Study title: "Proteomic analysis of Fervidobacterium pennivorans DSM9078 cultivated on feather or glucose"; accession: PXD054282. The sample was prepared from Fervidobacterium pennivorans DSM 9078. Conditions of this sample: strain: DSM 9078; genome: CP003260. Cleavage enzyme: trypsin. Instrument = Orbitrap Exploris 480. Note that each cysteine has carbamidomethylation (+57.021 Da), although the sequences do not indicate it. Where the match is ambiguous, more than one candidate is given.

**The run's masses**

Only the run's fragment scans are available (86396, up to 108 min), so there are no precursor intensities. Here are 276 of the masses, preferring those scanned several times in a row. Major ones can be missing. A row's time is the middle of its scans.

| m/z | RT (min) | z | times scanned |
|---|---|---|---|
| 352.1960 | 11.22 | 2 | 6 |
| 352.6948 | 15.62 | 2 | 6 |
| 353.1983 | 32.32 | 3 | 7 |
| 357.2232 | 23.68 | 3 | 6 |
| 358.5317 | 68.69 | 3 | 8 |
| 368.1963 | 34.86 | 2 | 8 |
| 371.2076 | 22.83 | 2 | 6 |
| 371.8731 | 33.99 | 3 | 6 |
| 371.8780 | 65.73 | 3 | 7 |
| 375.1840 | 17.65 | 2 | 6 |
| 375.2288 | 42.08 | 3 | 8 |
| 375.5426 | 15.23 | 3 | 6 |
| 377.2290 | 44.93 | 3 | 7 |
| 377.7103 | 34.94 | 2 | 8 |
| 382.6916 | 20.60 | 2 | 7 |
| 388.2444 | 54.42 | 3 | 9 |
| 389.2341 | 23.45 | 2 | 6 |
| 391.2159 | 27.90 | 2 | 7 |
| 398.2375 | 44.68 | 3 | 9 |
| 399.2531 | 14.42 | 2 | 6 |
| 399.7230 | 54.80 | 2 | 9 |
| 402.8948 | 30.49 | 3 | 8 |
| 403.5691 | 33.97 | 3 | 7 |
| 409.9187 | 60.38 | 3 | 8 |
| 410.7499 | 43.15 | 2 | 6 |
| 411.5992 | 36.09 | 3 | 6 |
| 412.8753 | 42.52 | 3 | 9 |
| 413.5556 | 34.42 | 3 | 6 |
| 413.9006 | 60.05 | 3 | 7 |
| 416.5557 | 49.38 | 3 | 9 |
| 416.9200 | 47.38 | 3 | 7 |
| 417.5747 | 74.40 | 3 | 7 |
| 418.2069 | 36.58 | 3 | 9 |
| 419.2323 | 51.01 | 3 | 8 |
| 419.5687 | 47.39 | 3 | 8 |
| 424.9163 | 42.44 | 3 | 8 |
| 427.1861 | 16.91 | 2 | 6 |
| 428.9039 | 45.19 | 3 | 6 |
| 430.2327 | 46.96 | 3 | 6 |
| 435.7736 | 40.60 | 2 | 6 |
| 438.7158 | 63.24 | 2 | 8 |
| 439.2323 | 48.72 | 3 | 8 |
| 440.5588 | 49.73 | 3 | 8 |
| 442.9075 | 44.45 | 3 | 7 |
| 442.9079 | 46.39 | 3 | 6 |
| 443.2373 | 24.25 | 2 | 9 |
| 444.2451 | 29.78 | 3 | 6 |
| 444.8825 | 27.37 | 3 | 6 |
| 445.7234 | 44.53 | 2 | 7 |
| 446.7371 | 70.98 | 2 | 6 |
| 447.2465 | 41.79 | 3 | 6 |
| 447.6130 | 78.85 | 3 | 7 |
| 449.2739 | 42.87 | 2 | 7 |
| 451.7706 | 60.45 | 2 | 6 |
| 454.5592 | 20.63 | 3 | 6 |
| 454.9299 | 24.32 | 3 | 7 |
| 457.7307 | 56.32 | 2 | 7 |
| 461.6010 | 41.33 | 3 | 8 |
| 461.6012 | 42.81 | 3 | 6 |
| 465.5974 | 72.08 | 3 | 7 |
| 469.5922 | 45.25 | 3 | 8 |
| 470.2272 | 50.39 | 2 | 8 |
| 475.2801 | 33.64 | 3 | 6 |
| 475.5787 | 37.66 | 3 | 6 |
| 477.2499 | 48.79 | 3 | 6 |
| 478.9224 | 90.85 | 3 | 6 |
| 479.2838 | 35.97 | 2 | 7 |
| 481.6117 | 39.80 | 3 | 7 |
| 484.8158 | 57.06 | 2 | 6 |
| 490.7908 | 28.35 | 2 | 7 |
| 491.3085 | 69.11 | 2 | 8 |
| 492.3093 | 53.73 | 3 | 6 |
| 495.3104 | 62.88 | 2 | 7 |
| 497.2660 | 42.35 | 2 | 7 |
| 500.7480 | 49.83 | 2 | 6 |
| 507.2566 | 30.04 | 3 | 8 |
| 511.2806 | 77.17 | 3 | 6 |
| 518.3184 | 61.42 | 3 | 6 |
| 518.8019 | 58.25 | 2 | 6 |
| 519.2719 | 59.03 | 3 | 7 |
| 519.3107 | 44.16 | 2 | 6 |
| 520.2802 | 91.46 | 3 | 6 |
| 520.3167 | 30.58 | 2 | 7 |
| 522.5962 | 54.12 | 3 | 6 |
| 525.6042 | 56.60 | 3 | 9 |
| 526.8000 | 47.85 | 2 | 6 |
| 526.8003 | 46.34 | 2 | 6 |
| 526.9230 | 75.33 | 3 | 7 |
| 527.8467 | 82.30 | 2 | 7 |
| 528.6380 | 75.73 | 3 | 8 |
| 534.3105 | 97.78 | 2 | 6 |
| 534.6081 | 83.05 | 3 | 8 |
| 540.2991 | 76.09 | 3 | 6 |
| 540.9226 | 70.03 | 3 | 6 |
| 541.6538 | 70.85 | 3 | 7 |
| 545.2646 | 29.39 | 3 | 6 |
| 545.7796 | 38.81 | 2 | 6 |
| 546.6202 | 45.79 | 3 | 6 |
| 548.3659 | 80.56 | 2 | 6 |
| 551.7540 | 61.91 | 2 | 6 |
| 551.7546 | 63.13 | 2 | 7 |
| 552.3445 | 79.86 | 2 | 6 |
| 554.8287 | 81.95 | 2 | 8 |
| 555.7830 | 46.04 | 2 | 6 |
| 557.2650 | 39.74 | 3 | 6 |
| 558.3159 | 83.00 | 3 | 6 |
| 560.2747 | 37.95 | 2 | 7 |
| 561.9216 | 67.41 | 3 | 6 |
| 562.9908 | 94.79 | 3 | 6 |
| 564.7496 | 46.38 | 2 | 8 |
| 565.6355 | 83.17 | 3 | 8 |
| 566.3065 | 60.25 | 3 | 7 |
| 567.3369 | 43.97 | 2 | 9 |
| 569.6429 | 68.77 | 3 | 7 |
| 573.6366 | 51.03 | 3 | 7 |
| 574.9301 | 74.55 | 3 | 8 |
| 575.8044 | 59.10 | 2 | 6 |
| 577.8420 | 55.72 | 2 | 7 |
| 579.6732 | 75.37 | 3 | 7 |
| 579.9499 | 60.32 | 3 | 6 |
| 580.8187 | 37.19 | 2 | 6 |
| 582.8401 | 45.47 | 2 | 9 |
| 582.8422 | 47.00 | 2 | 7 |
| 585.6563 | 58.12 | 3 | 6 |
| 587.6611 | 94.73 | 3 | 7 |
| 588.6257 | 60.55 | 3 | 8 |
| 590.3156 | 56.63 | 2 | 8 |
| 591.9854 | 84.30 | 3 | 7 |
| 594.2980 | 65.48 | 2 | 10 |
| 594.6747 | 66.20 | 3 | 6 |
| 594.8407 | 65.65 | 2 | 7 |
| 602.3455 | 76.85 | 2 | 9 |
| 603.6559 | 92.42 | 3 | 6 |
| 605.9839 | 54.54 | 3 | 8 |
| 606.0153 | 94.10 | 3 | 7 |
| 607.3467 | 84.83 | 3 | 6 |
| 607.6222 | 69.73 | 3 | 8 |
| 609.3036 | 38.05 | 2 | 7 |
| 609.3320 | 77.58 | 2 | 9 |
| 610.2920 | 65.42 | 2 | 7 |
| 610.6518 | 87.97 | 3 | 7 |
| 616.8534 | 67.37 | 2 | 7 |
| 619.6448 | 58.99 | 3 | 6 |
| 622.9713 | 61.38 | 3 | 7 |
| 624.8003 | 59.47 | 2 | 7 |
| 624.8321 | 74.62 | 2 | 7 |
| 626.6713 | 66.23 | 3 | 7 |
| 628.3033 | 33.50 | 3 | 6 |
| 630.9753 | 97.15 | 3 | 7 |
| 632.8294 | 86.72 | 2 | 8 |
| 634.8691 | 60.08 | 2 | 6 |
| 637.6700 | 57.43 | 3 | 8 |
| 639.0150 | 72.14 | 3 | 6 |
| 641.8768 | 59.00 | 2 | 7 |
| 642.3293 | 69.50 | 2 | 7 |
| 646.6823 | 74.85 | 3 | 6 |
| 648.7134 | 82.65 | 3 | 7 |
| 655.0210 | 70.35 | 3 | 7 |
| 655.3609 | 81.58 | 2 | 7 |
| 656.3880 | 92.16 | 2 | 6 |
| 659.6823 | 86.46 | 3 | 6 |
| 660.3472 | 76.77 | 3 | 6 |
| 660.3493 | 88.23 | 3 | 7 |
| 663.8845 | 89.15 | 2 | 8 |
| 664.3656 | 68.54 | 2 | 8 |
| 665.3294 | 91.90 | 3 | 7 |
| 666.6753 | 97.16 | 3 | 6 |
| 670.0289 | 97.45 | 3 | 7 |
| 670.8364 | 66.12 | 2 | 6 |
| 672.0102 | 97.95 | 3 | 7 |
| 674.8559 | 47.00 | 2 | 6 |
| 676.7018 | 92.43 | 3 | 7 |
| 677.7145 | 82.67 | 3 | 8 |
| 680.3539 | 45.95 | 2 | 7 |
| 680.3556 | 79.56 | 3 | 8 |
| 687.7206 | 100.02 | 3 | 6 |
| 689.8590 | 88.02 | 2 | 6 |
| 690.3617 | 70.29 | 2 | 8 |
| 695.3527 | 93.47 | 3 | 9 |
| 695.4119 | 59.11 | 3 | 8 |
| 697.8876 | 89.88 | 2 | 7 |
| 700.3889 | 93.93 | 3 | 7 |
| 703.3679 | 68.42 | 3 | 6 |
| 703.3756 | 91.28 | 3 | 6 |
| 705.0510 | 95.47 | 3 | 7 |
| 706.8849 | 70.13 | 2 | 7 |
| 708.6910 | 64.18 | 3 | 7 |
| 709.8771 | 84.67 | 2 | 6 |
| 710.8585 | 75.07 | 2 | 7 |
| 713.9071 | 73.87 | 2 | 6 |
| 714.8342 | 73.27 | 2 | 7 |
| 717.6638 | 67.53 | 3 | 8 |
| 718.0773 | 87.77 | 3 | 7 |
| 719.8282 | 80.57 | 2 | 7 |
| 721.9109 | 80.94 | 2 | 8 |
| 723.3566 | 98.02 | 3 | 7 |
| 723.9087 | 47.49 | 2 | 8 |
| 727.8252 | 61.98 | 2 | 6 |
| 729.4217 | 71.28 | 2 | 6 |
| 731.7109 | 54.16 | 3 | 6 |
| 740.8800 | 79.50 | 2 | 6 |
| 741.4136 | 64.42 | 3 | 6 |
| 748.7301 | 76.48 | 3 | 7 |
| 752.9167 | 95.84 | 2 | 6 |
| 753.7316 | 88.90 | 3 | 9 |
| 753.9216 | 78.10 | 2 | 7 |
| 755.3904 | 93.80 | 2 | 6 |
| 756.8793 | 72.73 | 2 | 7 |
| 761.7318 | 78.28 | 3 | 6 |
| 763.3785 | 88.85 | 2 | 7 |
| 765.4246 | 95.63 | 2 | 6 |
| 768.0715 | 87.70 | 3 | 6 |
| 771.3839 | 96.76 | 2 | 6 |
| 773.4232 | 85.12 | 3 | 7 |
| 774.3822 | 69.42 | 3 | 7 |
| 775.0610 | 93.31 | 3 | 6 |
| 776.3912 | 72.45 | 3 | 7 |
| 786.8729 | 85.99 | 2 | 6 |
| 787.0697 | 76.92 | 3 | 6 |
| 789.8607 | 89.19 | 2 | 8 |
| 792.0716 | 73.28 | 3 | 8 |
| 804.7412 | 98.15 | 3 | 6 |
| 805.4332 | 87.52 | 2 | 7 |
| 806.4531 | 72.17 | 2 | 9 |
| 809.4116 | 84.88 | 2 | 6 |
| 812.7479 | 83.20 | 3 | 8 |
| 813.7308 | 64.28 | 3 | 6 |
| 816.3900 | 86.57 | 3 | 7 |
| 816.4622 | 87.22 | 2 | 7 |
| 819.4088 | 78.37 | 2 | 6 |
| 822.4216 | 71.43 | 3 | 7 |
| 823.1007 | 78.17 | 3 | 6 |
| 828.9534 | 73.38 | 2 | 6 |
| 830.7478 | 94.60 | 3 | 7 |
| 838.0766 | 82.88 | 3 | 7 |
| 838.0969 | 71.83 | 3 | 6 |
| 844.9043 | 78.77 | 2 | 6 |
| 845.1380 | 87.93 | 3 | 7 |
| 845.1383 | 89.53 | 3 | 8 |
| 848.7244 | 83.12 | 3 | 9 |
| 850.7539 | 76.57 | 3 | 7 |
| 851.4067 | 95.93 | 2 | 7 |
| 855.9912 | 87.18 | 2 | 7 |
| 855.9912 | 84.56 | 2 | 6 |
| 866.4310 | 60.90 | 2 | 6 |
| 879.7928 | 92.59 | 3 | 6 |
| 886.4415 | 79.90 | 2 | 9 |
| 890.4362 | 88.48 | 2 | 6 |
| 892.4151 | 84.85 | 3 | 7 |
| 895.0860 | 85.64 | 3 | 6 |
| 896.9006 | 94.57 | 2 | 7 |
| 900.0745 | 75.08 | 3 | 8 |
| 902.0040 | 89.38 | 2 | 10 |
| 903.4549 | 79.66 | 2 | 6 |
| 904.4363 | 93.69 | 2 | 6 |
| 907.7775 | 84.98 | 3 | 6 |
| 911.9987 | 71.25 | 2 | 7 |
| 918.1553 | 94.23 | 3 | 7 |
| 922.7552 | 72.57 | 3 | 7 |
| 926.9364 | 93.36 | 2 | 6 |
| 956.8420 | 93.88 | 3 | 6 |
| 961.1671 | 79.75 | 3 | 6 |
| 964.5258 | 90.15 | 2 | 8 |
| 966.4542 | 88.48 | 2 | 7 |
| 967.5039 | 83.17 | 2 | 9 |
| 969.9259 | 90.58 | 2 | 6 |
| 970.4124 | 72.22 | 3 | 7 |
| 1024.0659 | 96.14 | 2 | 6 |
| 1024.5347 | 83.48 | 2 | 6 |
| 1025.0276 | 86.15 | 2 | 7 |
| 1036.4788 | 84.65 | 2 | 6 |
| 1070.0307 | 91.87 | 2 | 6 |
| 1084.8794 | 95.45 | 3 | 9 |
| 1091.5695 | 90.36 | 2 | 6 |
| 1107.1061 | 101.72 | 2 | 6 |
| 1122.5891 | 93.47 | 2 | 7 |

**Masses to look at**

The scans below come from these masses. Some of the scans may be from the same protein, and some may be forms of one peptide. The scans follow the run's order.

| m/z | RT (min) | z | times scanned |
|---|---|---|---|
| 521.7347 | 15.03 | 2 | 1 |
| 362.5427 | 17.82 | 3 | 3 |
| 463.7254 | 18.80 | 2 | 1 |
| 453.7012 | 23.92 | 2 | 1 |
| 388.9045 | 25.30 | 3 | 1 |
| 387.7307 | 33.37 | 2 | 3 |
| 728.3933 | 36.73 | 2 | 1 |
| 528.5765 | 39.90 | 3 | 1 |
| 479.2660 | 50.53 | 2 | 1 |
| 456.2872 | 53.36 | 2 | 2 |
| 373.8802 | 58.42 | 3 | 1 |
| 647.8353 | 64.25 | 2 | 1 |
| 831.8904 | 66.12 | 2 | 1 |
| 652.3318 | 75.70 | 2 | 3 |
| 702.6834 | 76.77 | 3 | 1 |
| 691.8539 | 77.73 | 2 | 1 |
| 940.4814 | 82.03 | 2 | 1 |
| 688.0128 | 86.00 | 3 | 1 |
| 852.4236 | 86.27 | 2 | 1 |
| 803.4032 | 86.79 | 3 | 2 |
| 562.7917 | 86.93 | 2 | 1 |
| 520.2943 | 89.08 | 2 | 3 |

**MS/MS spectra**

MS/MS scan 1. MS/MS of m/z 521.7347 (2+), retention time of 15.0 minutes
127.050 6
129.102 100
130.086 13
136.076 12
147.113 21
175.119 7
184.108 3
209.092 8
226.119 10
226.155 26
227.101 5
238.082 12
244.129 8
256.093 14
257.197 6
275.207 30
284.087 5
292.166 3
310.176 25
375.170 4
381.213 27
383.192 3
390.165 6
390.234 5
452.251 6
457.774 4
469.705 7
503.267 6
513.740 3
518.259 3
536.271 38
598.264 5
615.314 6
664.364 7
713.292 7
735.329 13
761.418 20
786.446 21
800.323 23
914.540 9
Peaks accounted for:
- 175.119: y1
- 598.264: y4
- 713.292: y5
- 800.323: y6
- 226.119: b2-NH3
- 136.076: immonium Y
Top hit: NKSDEYMR (probable)
Source protein: Anaerobic ribonucleoside-triphosphate reductase (Ferpe_1491, H9UDG7)

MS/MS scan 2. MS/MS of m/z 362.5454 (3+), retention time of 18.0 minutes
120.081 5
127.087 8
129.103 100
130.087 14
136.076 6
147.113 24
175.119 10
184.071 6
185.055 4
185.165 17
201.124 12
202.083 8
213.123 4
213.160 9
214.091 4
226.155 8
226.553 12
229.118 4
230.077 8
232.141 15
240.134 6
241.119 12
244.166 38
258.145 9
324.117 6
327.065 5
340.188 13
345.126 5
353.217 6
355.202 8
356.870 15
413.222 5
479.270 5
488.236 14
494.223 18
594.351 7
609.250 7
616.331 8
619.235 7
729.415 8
Peaks accounted for:
- 147.113: y1
- 244.166: y2
- 729.415: y7
- 479.270: y9 2+
- 129.103: y1-H2O
- 130.087: y1-NH3
- 226.155: y2-H2O
- 340.188: b3-NH3
- 413.222: b8-NH3 2+
- 356.870: prec-NH3 3+
Top hit: KDLESGVIPK (likely)
Source protein: Anaerobic ribonucleoside-triphosphate reductase (Ferpe_1491, H9UDG7), if the peptide is right

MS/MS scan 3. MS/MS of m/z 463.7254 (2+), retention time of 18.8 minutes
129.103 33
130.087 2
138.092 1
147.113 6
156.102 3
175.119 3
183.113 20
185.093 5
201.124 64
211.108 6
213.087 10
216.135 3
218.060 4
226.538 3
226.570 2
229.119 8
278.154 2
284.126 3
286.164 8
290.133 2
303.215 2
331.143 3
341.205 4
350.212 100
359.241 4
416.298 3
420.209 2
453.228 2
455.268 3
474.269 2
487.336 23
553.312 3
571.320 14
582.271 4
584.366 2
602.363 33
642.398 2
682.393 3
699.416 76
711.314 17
Peaks accounted for:
- 175.119: y1
- 453.228: y3
- 582.271: y4
- 711.314: y5
- 420.209: y6 2+
- 216.135: b2
Top hit: SKEEFMR (likely)
Source protein: Anaerobic ribonucleoside-triphosphate reductase (Ferpe_1491, H9UDG7), if the peptide is right

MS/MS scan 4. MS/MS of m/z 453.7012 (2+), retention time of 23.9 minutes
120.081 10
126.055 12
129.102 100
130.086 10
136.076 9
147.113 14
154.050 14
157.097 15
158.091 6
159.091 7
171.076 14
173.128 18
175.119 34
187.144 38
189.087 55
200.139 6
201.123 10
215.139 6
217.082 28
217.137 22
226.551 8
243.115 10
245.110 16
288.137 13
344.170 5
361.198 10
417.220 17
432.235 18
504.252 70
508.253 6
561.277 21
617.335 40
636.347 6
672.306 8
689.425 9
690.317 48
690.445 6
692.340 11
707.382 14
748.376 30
Peaks accounted for:
- 175.119: y1
- 361.198: y2
- 432.235: y3
- 561.277: y4
- 690.317: y5
- 217.082: b2
- 158.091: y1-NH3
- 344.170: y2-NH3
- 672.306: y5-H2O
- 189.087: a2
- 159.091: immonium W
Top hit: SEEEAWR (confident)
Source protein: Anaerobic ribonucleoside-triphosphate reductase (Ferpe_1491, H9UDG7)
Likely co-fragmented peptide: GVMLSGGQR (2+, m/z 452.74): b2 157.097, b3 288.137, y4 417.220, y5 504.252, y6 617.335, y7 748.376

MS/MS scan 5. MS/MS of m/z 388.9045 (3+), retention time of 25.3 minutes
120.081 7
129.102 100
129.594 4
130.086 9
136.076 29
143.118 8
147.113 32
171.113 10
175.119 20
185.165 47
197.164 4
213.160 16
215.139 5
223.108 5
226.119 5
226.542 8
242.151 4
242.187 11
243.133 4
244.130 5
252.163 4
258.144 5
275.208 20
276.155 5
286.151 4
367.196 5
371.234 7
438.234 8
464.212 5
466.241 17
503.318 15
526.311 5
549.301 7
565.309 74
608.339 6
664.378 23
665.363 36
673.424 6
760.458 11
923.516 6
Peaks accounted for:
- 147.113: y1
- 275.208: y2
- 503.318: y4
- 252.163: y4 2+
- 673.424: y6
- 760.458: y7
- 923.516: y8
- 526.311: y9 2+
- 242.187: b2
- 549.301: b5
- 129.102: y1-H2O
- 130.086: y1-NH3
- 129.594: y2-NH3 2+
- 258.144: internal SGI
- 136.076: immonium Y
Top hit: IKYSGILDKK (confident)
Source protein: Anaerobic ribonucleoside-triphosphate reductase (Ferpe_1491, H9UDG7)
Likely co-fragmented peptide: LGAVAGYK (2+, m/z 389.73): b2 171.113, b3 242.151, y3 367.196, y4 438.234, y6 608.339, y7 665.363

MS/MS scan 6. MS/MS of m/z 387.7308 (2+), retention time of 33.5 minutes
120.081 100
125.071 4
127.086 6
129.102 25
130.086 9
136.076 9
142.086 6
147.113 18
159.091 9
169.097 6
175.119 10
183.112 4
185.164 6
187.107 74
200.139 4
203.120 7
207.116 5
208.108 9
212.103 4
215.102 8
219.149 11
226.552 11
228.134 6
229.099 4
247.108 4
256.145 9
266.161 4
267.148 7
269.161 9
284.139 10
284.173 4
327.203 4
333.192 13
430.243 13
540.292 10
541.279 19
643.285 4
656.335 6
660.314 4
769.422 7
Peaks accounted for: none
Top hit: not identified

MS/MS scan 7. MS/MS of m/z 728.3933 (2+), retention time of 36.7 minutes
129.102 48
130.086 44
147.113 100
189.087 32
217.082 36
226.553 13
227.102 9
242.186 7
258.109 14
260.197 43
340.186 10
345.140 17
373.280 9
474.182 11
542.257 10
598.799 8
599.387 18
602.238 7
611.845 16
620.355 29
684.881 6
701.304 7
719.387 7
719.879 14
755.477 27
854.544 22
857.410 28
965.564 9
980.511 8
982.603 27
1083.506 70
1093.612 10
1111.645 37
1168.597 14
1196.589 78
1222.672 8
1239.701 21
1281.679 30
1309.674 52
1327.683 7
Peaks accounted for: none
Top hit: unknown

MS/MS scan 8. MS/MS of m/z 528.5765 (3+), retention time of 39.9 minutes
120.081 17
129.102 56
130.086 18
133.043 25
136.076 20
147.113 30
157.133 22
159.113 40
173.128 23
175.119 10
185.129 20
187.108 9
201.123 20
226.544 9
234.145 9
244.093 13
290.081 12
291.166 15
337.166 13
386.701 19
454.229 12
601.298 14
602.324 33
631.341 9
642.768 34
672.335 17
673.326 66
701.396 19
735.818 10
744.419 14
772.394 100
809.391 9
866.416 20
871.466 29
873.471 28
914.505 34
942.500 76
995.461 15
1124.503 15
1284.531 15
Peaks accounted for:
- 147.113: y1
- 234.145: y2
- 291.166: y3
- 454.229: y4
- 601.298: y5
- 672.335: y6
- 809.391: y7
- 866.416: y8
- 995.461: y9
- 1124.503: y10
- 1284.531: y11
- 642.768: y11 2+
- 735.818: y13 2+
- 201.123: b2
- 129.102: y1-H2O
- 130.086: y1-NH3
- 173.128: a2
- 120.081: immonium F
- 133.043: immonium C(cam)
- 136.076: immonium Y
Top hit: ISVCEEGHAFYGSK (confident)
Source protein: Anaerobic ribonucleoside-triphosphate reductase (Ferpe_1491, H9UDG7)

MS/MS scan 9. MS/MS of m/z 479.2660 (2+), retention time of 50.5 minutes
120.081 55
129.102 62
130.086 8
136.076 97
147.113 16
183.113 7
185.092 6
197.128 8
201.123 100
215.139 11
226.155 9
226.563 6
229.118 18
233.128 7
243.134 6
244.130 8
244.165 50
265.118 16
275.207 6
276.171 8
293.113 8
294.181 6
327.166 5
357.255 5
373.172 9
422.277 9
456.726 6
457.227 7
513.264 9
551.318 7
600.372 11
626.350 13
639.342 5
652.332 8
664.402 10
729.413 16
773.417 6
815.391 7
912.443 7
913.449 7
Peaks accounted for:
- 147.113: y1
- 244.165: y2
- 600.372: y6
- 729.413: y7
- 229.118: b2
- 129.102: y1-H2O
- 130.086: y1-NH3
- 201.123: a2
- 244.130: internal SGV
- 373.172: internal ESGV
Top hit: DLESGVIPK (confident)
Source protein: Anaerobic ribonucleoside-triphosphate reductase (Ferpe_1491, H9UDG7)
Likely co-fragmented peptide: KPSAELFLEFKK (3+, m/z 479.61): b2 226.155, y2 275.207, y3 422.277, b5 513.264, y4 551.318, b6 626.350, y5 664.402, b7 773.417

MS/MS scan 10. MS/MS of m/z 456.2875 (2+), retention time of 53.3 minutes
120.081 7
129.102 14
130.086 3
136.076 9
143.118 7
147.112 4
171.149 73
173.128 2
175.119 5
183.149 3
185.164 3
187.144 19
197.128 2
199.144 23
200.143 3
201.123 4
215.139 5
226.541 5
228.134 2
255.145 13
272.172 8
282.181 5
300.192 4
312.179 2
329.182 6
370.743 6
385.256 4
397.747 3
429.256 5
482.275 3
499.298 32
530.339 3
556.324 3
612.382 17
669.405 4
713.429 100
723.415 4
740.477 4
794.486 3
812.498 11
Peaks accounted for:
- 175.119: y1
- 272.172: y2
- 385.256: y3
- 499.298: y4
- 612.382: y5
- 713.429: y6
- 812.498: y7
- 199.144: b2
- 300.192: b3
- 255.145: y2-NH3
- 482.275: y4-NH3
- 794.486: y7-H2O
- 397.747: y7-H2O 2+
- 282.181: b3-H2O
- 171.149: a2
- 173.128: internal VT-CO
- 187.144: internal TI-CO
- 197.128: internal TI-H2O
- 201.123: internal VT
- 215.139: internal TI
- 228.134: internal IN
- 329.182: internal TIN
Top hit: VVTINLPR (confident)
Source protein: Anaerobic ribonucleoside-triphosphate reductase (Ferpe_1491, H9UDG7)

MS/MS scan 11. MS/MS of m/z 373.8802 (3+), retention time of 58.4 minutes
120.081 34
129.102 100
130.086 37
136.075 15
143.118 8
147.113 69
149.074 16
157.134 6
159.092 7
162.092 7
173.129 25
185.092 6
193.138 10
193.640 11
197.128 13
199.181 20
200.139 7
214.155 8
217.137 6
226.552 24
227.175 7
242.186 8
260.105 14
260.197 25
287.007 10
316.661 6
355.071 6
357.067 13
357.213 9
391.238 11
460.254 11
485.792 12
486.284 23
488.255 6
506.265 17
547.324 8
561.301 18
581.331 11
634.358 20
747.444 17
Peaks accounted for:
- 147.113: y1
- 260.197: y2
- 391.238: y3
- 506.265: y4
- 634.358: y5
- 747.444: y6
- 260.105: b2
- 129.102: y1-H2O
- 130.086: y1-NH3
- 242.186: y2-H2O
- 488.255: y4-H2O
- 485.792: y8-H2O 2+
- 486.284: y8-NH3 2+
- 357.213: internal LKD
Top hit: MQLLKDMLK (confident)
Source protein: Anaerobic ribonucleoside-triphosphate reductase (Ferpe_1491, H9UDG7)

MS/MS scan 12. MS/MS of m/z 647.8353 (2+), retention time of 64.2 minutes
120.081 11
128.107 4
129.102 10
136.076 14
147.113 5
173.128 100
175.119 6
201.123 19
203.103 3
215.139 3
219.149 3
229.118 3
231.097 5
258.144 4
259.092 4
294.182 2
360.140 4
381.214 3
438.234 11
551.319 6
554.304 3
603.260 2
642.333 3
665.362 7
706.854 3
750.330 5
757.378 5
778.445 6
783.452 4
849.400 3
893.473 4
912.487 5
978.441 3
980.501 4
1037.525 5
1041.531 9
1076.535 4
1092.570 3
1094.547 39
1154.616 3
Peaks accounted for:
- 147.113: y1
- 294.182: y2
- 381.214: y3
- 438.234: y4
- 551.319: y5
- 665.362: y6
- 778.445: y7
- 893.473: y8
- 980.501: y9
- 1037.525: y10
- 1094.547: y11
- 201.123: b2
- 258.144: b3
- 129.102: y1-H2O
- 1076.535: y11-H2O
- 173.128: a2
- 229.118: internal DL
- 120.081: immonium F
Top hit: SIGGSDLNIGSFK (confident)
Source protein: Anaerobic ribonucleoside-triphosphate reductase (Ferpe_1491, H9UDG7)

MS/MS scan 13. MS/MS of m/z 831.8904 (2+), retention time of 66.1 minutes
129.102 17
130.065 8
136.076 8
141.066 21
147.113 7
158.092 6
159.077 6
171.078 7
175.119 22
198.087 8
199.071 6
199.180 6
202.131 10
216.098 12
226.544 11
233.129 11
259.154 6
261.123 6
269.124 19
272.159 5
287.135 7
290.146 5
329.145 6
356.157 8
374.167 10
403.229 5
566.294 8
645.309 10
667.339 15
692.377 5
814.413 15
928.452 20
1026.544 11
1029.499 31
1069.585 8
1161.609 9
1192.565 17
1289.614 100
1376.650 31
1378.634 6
Peaks accounted for:
- 175.119: y1
- 290.146: y2
- 403.229: y3
- 566.294: y4
- 667.339: y5
- 814.413: y6
- 928.452: y7
- 1029.499: y8
- 1192.565: y9
- 1289.614: y10
- 645.309: y10 2+
- 1376.650: y11
- 159.077: b2
- 287.135: b3
- 374.167: b4
- 158.092: y1-NH3
- 141.066: b2-H2O
- 269.124: b3-H2O
- 356.157: b4-H2O
- 198.087: internal QS-H2O
- 216.098: internal QS
- 233.129: internal PY-CO
- 261.123: internal PY
- 136.076: immonium Y
Top hit: GTQSPYTNFTYLDR (confident)
Source protein: Anaerobic ribonucleoside-triphosphate reductase (Ferpe_1491, H9UDG7)

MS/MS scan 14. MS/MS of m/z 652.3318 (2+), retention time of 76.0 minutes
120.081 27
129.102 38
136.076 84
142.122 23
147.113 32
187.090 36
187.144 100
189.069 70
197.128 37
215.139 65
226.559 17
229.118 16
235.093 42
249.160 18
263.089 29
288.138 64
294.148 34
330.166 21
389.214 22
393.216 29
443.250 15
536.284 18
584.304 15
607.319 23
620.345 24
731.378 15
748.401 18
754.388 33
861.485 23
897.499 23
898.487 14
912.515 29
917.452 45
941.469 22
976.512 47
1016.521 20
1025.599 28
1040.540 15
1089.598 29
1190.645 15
Peaks accounted for:
- 147.113: y1
- 389.214: y3
- 536.284: y4
- 607.319: y5
- 754.388: y6
- 917.452: y7
- 1016.521: y8
- 189.069: b2
- 288.138: b3
- 129.102: y1-H2O
- 120.081: immonium F
- 136.076: immonium Y
Top hit: MGVVYFAFNQK (confident)
Source protein: Anaerobic ribonucleoside-triphosphate reductase (Ferpe_1491, H9UDG7)
Likely co-fragmented peptide: ITLDLQNIVM[+15.9949]K (2+, m/z 652.37): b2 215.139, y2 294.148, y3 393.216, b4 443.250, y5 620.345, y6 748.401, y7 861.485, y8 976.512, y9 1089.598, y10 1190.645

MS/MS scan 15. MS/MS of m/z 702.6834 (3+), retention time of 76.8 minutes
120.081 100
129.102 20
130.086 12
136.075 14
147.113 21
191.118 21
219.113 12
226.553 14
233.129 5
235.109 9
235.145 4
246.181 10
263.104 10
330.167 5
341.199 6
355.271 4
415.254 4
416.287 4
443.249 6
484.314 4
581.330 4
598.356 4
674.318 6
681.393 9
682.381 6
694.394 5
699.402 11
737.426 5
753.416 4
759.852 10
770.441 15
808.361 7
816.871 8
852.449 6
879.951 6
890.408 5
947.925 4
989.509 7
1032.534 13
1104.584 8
Peaks accounted for:
- 147.113: y1
- 879.951: y14 2+
- 219.113: b2
- 129.102: y1-H2O
- 130.086: y1-NH3
- 191.118: a2
- 235.109: internal YA
- 120.081: immonium F
- 136.075: immonium Y
Top hit: AFEPYCYAYSLRPIVEK (possible)
Source protein: Anaerobic ribonucleoside-triphosphate reductase (Ferpe_1491, H9UDG7), if the peptide is right

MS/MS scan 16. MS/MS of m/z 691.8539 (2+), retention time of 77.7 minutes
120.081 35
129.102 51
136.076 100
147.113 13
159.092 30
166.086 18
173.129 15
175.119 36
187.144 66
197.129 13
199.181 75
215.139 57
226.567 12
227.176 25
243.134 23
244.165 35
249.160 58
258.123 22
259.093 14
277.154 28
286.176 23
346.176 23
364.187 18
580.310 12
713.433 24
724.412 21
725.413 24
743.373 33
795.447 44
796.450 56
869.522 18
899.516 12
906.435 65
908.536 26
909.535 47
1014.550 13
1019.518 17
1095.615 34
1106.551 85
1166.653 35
Peaks accounted for:
- 175.119: y1
- 580.310: y4
- 743.373: y5
- 906.435: y6
- 1019.518: y7
- 1106.551: y8
- 277.154: b2
- 364.187: b3
- 346.176: b3-H2O
- 249.160: a2
- 136.076: immonium Y
Top hit: LYSIYYIYER (confident)
Source protein: Anaerobic ribonucleoside-triphosphate reductase (Ferpe_1491, H9UDG7)

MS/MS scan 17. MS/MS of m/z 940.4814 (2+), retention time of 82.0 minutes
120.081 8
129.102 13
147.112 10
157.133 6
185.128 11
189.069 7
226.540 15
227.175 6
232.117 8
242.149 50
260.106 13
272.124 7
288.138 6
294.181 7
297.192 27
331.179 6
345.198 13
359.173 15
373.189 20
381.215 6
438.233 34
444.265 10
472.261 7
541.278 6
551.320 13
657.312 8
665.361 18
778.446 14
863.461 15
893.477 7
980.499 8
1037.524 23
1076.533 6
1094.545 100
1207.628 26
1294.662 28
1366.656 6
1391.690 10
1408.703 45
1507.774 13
Against scan 12, this peptide measures about 585.29 Da heavier. Recurring here: that scan's y4, y5, y6, y7, y8, y9, y10 and y11.
Peaks accounted for:
- 147.112: y1
- 294.181: y2
- 381.215: y3
- 438.233: y4
- 551.320: y5
- 665.361: y6
- 778.446: y7
- 893.477: y8
- 980.499: y9
- 1037.524: y10
- 1094.545: y11
- 1207.628: y12
- 1294.662: y13
- 1408.703: y14
- 1507.774: y15
- 185.128: b2
- 242.149: b3
- 373.189: b4
- 472.261: b5
- 129.102: y1-H2O
- 1076.533: y11-H2O
- 1391.690: y14-NH3
- 157.133: a2
- 444.265: a5
- 189.069: internal GM
- 260.106: internal AGM
- 288.138: internal GMV
- 359.173: internal AGMV
- 120.081: immonium F
Top hit: LAGMVNSIGGSDLNIGSFK (confident)
Source protein: Anaerobic ribonucleoside-triphosphate reductase (Ferpe_1491, H9UDG7)

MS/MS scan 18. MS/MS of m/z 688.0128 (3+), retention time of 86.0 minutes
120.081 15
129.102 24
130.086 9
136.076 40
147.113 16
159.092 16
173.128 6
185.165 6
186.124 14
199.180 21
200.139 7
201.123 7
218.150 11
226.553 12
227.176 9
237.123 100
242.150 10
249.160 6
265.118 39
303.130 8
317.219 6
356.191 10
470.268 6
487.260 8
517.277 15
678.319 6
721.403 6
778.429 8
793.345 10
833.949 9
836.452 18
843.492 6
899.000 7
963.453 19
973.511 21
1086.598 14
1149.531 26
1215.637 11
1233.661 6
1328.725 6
Peaks accounted for:
- 147.113: y1
- 517.277: y4
- 1086.598: y9
- 1233.661: y10
- 303.130: b3
- 129.102: y1-H2O
- 130.086: y1-NH3
- 120.081: immonium F
- 136.076: immonium Y
- 159.092: immonium W
Top hit: STNVYTYFNEVVKPWSK (probable)
Source protein: Anaerobic ribonucleoside-triphosphate reductase (Ferpe_1491, H9UDG7)
Likely co-fragmented peptide: TYLQNLLEIHGYAVEVAK (3+, m/z 687.71): y2 218.150, b2 265.118, y3 317.219, y8 836.452, y9 973.511, y11 1215.637, y12 1328.725

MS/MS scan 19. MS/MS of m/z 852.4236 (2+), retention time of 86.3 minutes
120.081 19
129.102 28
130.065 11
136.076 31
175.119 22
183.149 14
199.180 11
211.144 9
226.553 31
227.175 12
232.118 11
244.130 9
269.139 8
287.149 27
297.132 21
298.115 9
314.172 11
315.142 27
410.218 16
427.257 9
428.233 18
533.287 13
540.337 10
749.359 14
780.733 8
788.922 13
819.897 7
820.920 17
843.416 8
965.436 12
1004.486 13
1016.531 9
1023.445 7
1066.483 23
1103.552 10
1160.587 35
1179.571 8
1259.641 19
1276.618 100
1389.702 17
Peaks accounted for:
- 175.119: y1
- 533.287: y4
- 749.359: y6
- 965.436: y8
- 1066.483: y9
- 1179.571: y10
- 1276.618: y11
- 1389.702: y12
- 315.142: b2
- 428.233: b3
- 297.132: b2-H2O
- 298.115: b2-NH3
- 410.218: b3-H2O
- 287.149: a2
- 843.416: prec-H2O 2+
- 183.149: internal LP-CO
- 211.144: internal LP
Top hit: QWLPLTTDTDMLNR (confident)
Source protein: Anaerobic ribonucleoside-triphosphate reductase (Ferpe_1491, H9UDG7)

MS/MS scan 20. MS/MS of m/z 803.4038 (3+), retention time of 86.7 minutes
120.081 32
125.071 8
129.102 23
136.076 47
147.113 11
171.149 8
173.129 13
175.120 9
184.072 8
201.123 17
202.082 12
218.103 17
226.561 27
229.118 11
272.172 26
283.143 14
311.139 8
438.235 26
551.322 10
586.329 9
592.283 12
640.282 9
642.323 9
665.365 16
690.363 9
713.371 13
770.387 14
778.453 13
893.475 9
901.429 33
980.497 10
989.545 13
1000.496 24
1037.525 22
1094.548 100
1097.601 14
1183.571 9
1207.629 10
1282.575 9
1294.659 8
Against scan 17, this peptide measures about 528.24 Da heavier. Shared peaks include scan 17's y6, y7, y8, y9, y10, y11, y12 and y13. Shifted by that mass: that scan's b2 to 713.371 (b7 here), b3 to 770.387 (b8 here), b4 to 901.429 (b9 here), b5 to 1000.496 (b10 here).
Peaks accounted for:
- 147.113: y1
- 438.235: y4
- 551.322: y5
- 665.365: y6
- 778.453: y7
- 893.475: y8
- 980.497: y9
- 1037.525: y10
- 1094.548: y11
- 1207.629: y12
- 1294.659: y13
- 642.323: b6
- 713.371: b7
- 770.387: b8
- 901.429: b9
- 1000.496: b10
- 129.102: y1-H2O
- 1183.571: b12-H2O
- 592.283: b12-H2O 2+
- 173.129: internal SI-CO
- 184.072: internal NS-H2O
- 201.123: internal SI
- 202.082: internal NS
- 229.118: internal DL
- 120.081: immonium F
Top hit: MGPDKLAGMVNSIGGSDLNIGSFK (confident)
Source protein: Anaerobic ribonucleoside-triphosphate reductase (Ferpe_1491, H9UDG7)

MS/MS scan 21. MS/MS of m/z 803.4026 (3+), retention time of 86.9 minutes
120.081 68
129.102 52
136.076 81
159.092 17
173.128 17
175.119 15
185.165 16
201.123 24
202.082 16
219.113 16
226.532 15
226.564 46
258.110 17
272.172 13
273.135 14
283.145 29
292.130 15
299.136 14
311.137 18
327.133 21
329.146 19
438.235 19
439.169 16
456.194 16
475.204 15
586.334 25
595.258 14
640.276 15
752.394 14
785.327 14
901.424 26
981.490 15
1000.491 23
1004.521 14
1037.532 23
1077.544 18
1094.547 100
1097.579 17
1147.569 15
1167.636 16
The same precursor as scan 20 and at about the same time. Shared peaks include scan 20's b9, b10, y4, y10 and y11.
Peaks accounted for:
- 438.235: y4
- 1037.532: y10
- 1094.547: y11
- 1004.521: y20 2+
- 901.424: b9
- 1000.491: b10
- 129.102: y1-H2O
- 202.082: internal GGS
- 292.130: internal GSF
- 120.081: immonium F
Top hit: MGPDKLAGMVNSIGGSDLNIGSFK (probable)
Source protein: Anaerobic ribonucleoside-triphosphate reductase (Ferpe_1491, H9UDG7)

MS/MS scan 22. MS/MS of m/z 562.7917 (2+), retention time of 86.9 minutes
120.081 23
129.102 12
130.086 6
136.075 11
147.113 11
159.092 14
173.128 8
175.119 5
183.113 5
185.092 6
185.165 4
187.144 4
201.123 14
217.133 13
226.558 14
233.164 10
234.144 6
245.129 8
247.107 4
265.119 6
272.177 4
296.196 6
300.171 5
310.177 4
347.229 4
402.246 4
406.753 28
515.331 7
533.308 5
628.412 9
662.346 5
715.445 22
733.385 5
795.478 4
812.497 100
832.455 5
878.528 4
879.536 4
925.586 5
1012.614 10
Peaks accounted for:
- 147.113: y1
- 234.144: y2
- 347.229: y3
- 533.308: y4
- 129.102: y1-H2O
- 130.086: y1-NH3
- 265.119: a2
- 136.075: immonium Y
- 159.092: immonium W
Top hit: EYWLWISK (confident)
Source protein: Anaerobic ribonucleoside-triphosphate reductase (Ferpe_1491, H9UDG7)
Likely co-fragmented peptide: ISIPSLINLR (2+, m/z 563.35): y1 175.119, b2 201.123, y3 402.246, y4 515.331, y5 628.412, y6 715.445, y7 812.497, y8 925.586, y9 1012.614

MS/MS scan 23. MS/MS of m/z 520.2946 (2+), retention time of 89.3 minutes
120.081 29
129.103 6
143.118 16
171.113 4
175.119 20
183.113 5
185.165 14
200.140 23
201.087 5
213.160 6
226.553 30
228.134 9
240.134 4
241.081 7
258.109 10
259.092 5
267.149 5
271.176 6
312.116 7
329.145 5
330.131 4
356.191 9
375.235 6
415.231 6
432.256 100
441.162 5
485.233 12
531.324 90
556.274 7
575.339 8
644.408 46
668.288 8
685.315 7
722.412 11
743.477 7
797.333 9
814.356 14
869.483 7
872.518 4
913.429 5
Peaks accounted for:
- 575.339: y5
- 722.412: y6
- 869.483: y7
- 171.113: b2
- 129.103: y1-H2O
- 143.118: a2
- 120.081: immonium F
Top hit: GLFFIDSIK (probable)
Source protein: Anaerobic ribonucleoside-triphosphate reductase (Ferpe_1491, H9UDG7)
Likely co-fragmented peptide: NLQEAEEVLVGSLR (3+, m/z 519.61): y1 175.119, b2 228.134, b3 356.191, y3 375.235, y4 432.256, b4 485.233, y5 531.324, b5 556.274, y6 644.408, b6 685.315, y7 743.477, b7 814.356, y8 872.518, b8 913.429

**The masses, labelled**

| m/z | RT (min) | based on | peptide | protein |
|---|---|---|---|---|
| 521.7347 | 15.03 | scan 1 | NKSDEYMR | Anaerobic ribonucleoside-triphosphate reductase (H9UDG7) |
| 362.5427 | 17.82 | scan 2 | KDLESGVIPK (uncertain) | Anaerobic ribonucleoside-triphosphate reductase (H9UDG7), if the peptide is right |
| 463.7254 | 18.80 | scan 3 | SKEEFMR (uncertain) | Anaerobic ribonucleoside-triphosphate reductase (H9UDG7), if the peptide is right |
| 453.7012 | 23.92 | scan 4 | SEEEAWR | Anaerobic ribonucleoside-triphosphate reductase (H9UDG7) |
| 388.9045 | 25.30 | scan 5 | IKYSGILDKK | Anaerobic ribonucleoside-triphosphate reductase (H9UDG7) |
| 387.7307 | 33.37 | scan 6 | unknown | - |
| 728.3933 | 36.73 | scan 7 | unknown | - |
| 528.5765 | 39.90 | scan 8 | ISVCEEGHAFYGSK | Anaerobic ribonucleoside-triphosphate reductase (H9UDG7) |
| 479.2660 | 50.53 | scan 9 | DLESGVIPK | Anaerobic ribonucleoside-triphosphate reductase (H9UDG7) |
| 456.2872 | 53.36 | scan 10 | VVTINLPR | Anaerobic ribonucleoside-triphosphate reductase (H9UDG7) |
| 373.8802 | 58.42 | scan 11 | MQLLKDMLK | Anaerobic ribonucleoside-triphosphate reductase (H9UDG7) |
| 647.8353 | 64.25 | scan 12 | SIGGSDLNIGSFK | Anaerobic ribonucleoside-triphosphate reductase (H9UDG7) |
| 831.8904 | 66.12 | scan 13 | GTQSPYTNFTYLDR | Anaerobic ribonucleoside-triphosphate reductase (H9UDG7) |
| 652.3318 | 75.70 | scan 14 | MGVVYFAFNQK | Anaerobic ribonucleoside-triphosphate reductase (H9UDG7) |
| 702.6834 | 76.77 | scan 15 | AFEPYCYAYSLRPIVEK (uncertain) | Anaerobic ribonucleoside-triphosphate reductase (H9UDG7), if the peptide is right |
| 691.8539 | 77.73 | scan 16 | LYSIYYIYER | Anaerobic ribonucleoside-triphosphate reductase (H9UDG7) |
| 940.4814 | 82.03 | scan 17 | LAGMVNSIGGSDLNIGSFK | Anaerobic ribonucleoside-triphosphate reductase (H9UDG7) |
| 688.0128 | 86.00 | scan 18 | STNVYTYFNEVVKPWSK | Anaerobic ribonucleoside-triphosphate reductase (H9UDG7) |
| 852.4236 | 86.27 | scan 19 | QWLPLTTDTDMLNR | Anaerobic ribonucleoside-triphosphate reductase (H9UDG7) |
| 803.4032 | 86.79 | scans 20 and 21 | MGPDKLAGMVNSIGGSDLNIGSFK | Anaerobic ribonucleoside-triphosphate reductase (H9UDG7) |
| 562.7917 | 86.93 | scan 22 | EYWLWISK | Anaerobic ribonucleoside-triphosphate reductase (H9UDG7) |
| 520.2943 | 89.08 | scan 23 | GLFFIDSIK | Anaerobic ribonucleoside-triphosphate reductase (H9UDG7) |

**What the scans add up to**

- Scans 1, 4, 5, 8, 9, 10, 11, 12, 13, 14, 16, 17, 18, 19, 20, 21, 22 and 23: 17 peptides of Anaerobic ribonucleoside-triphosphate reductase (Ferpe_1491, H9UDG7). These scans cover residues 1-9, 65-91, 139-147, 192-200, 224-237, 268-275, 345-376, 521-544, 561-567, 575-599 and 606-613 of its 641 residues. Scans 2, 3 and 15 may belong here too.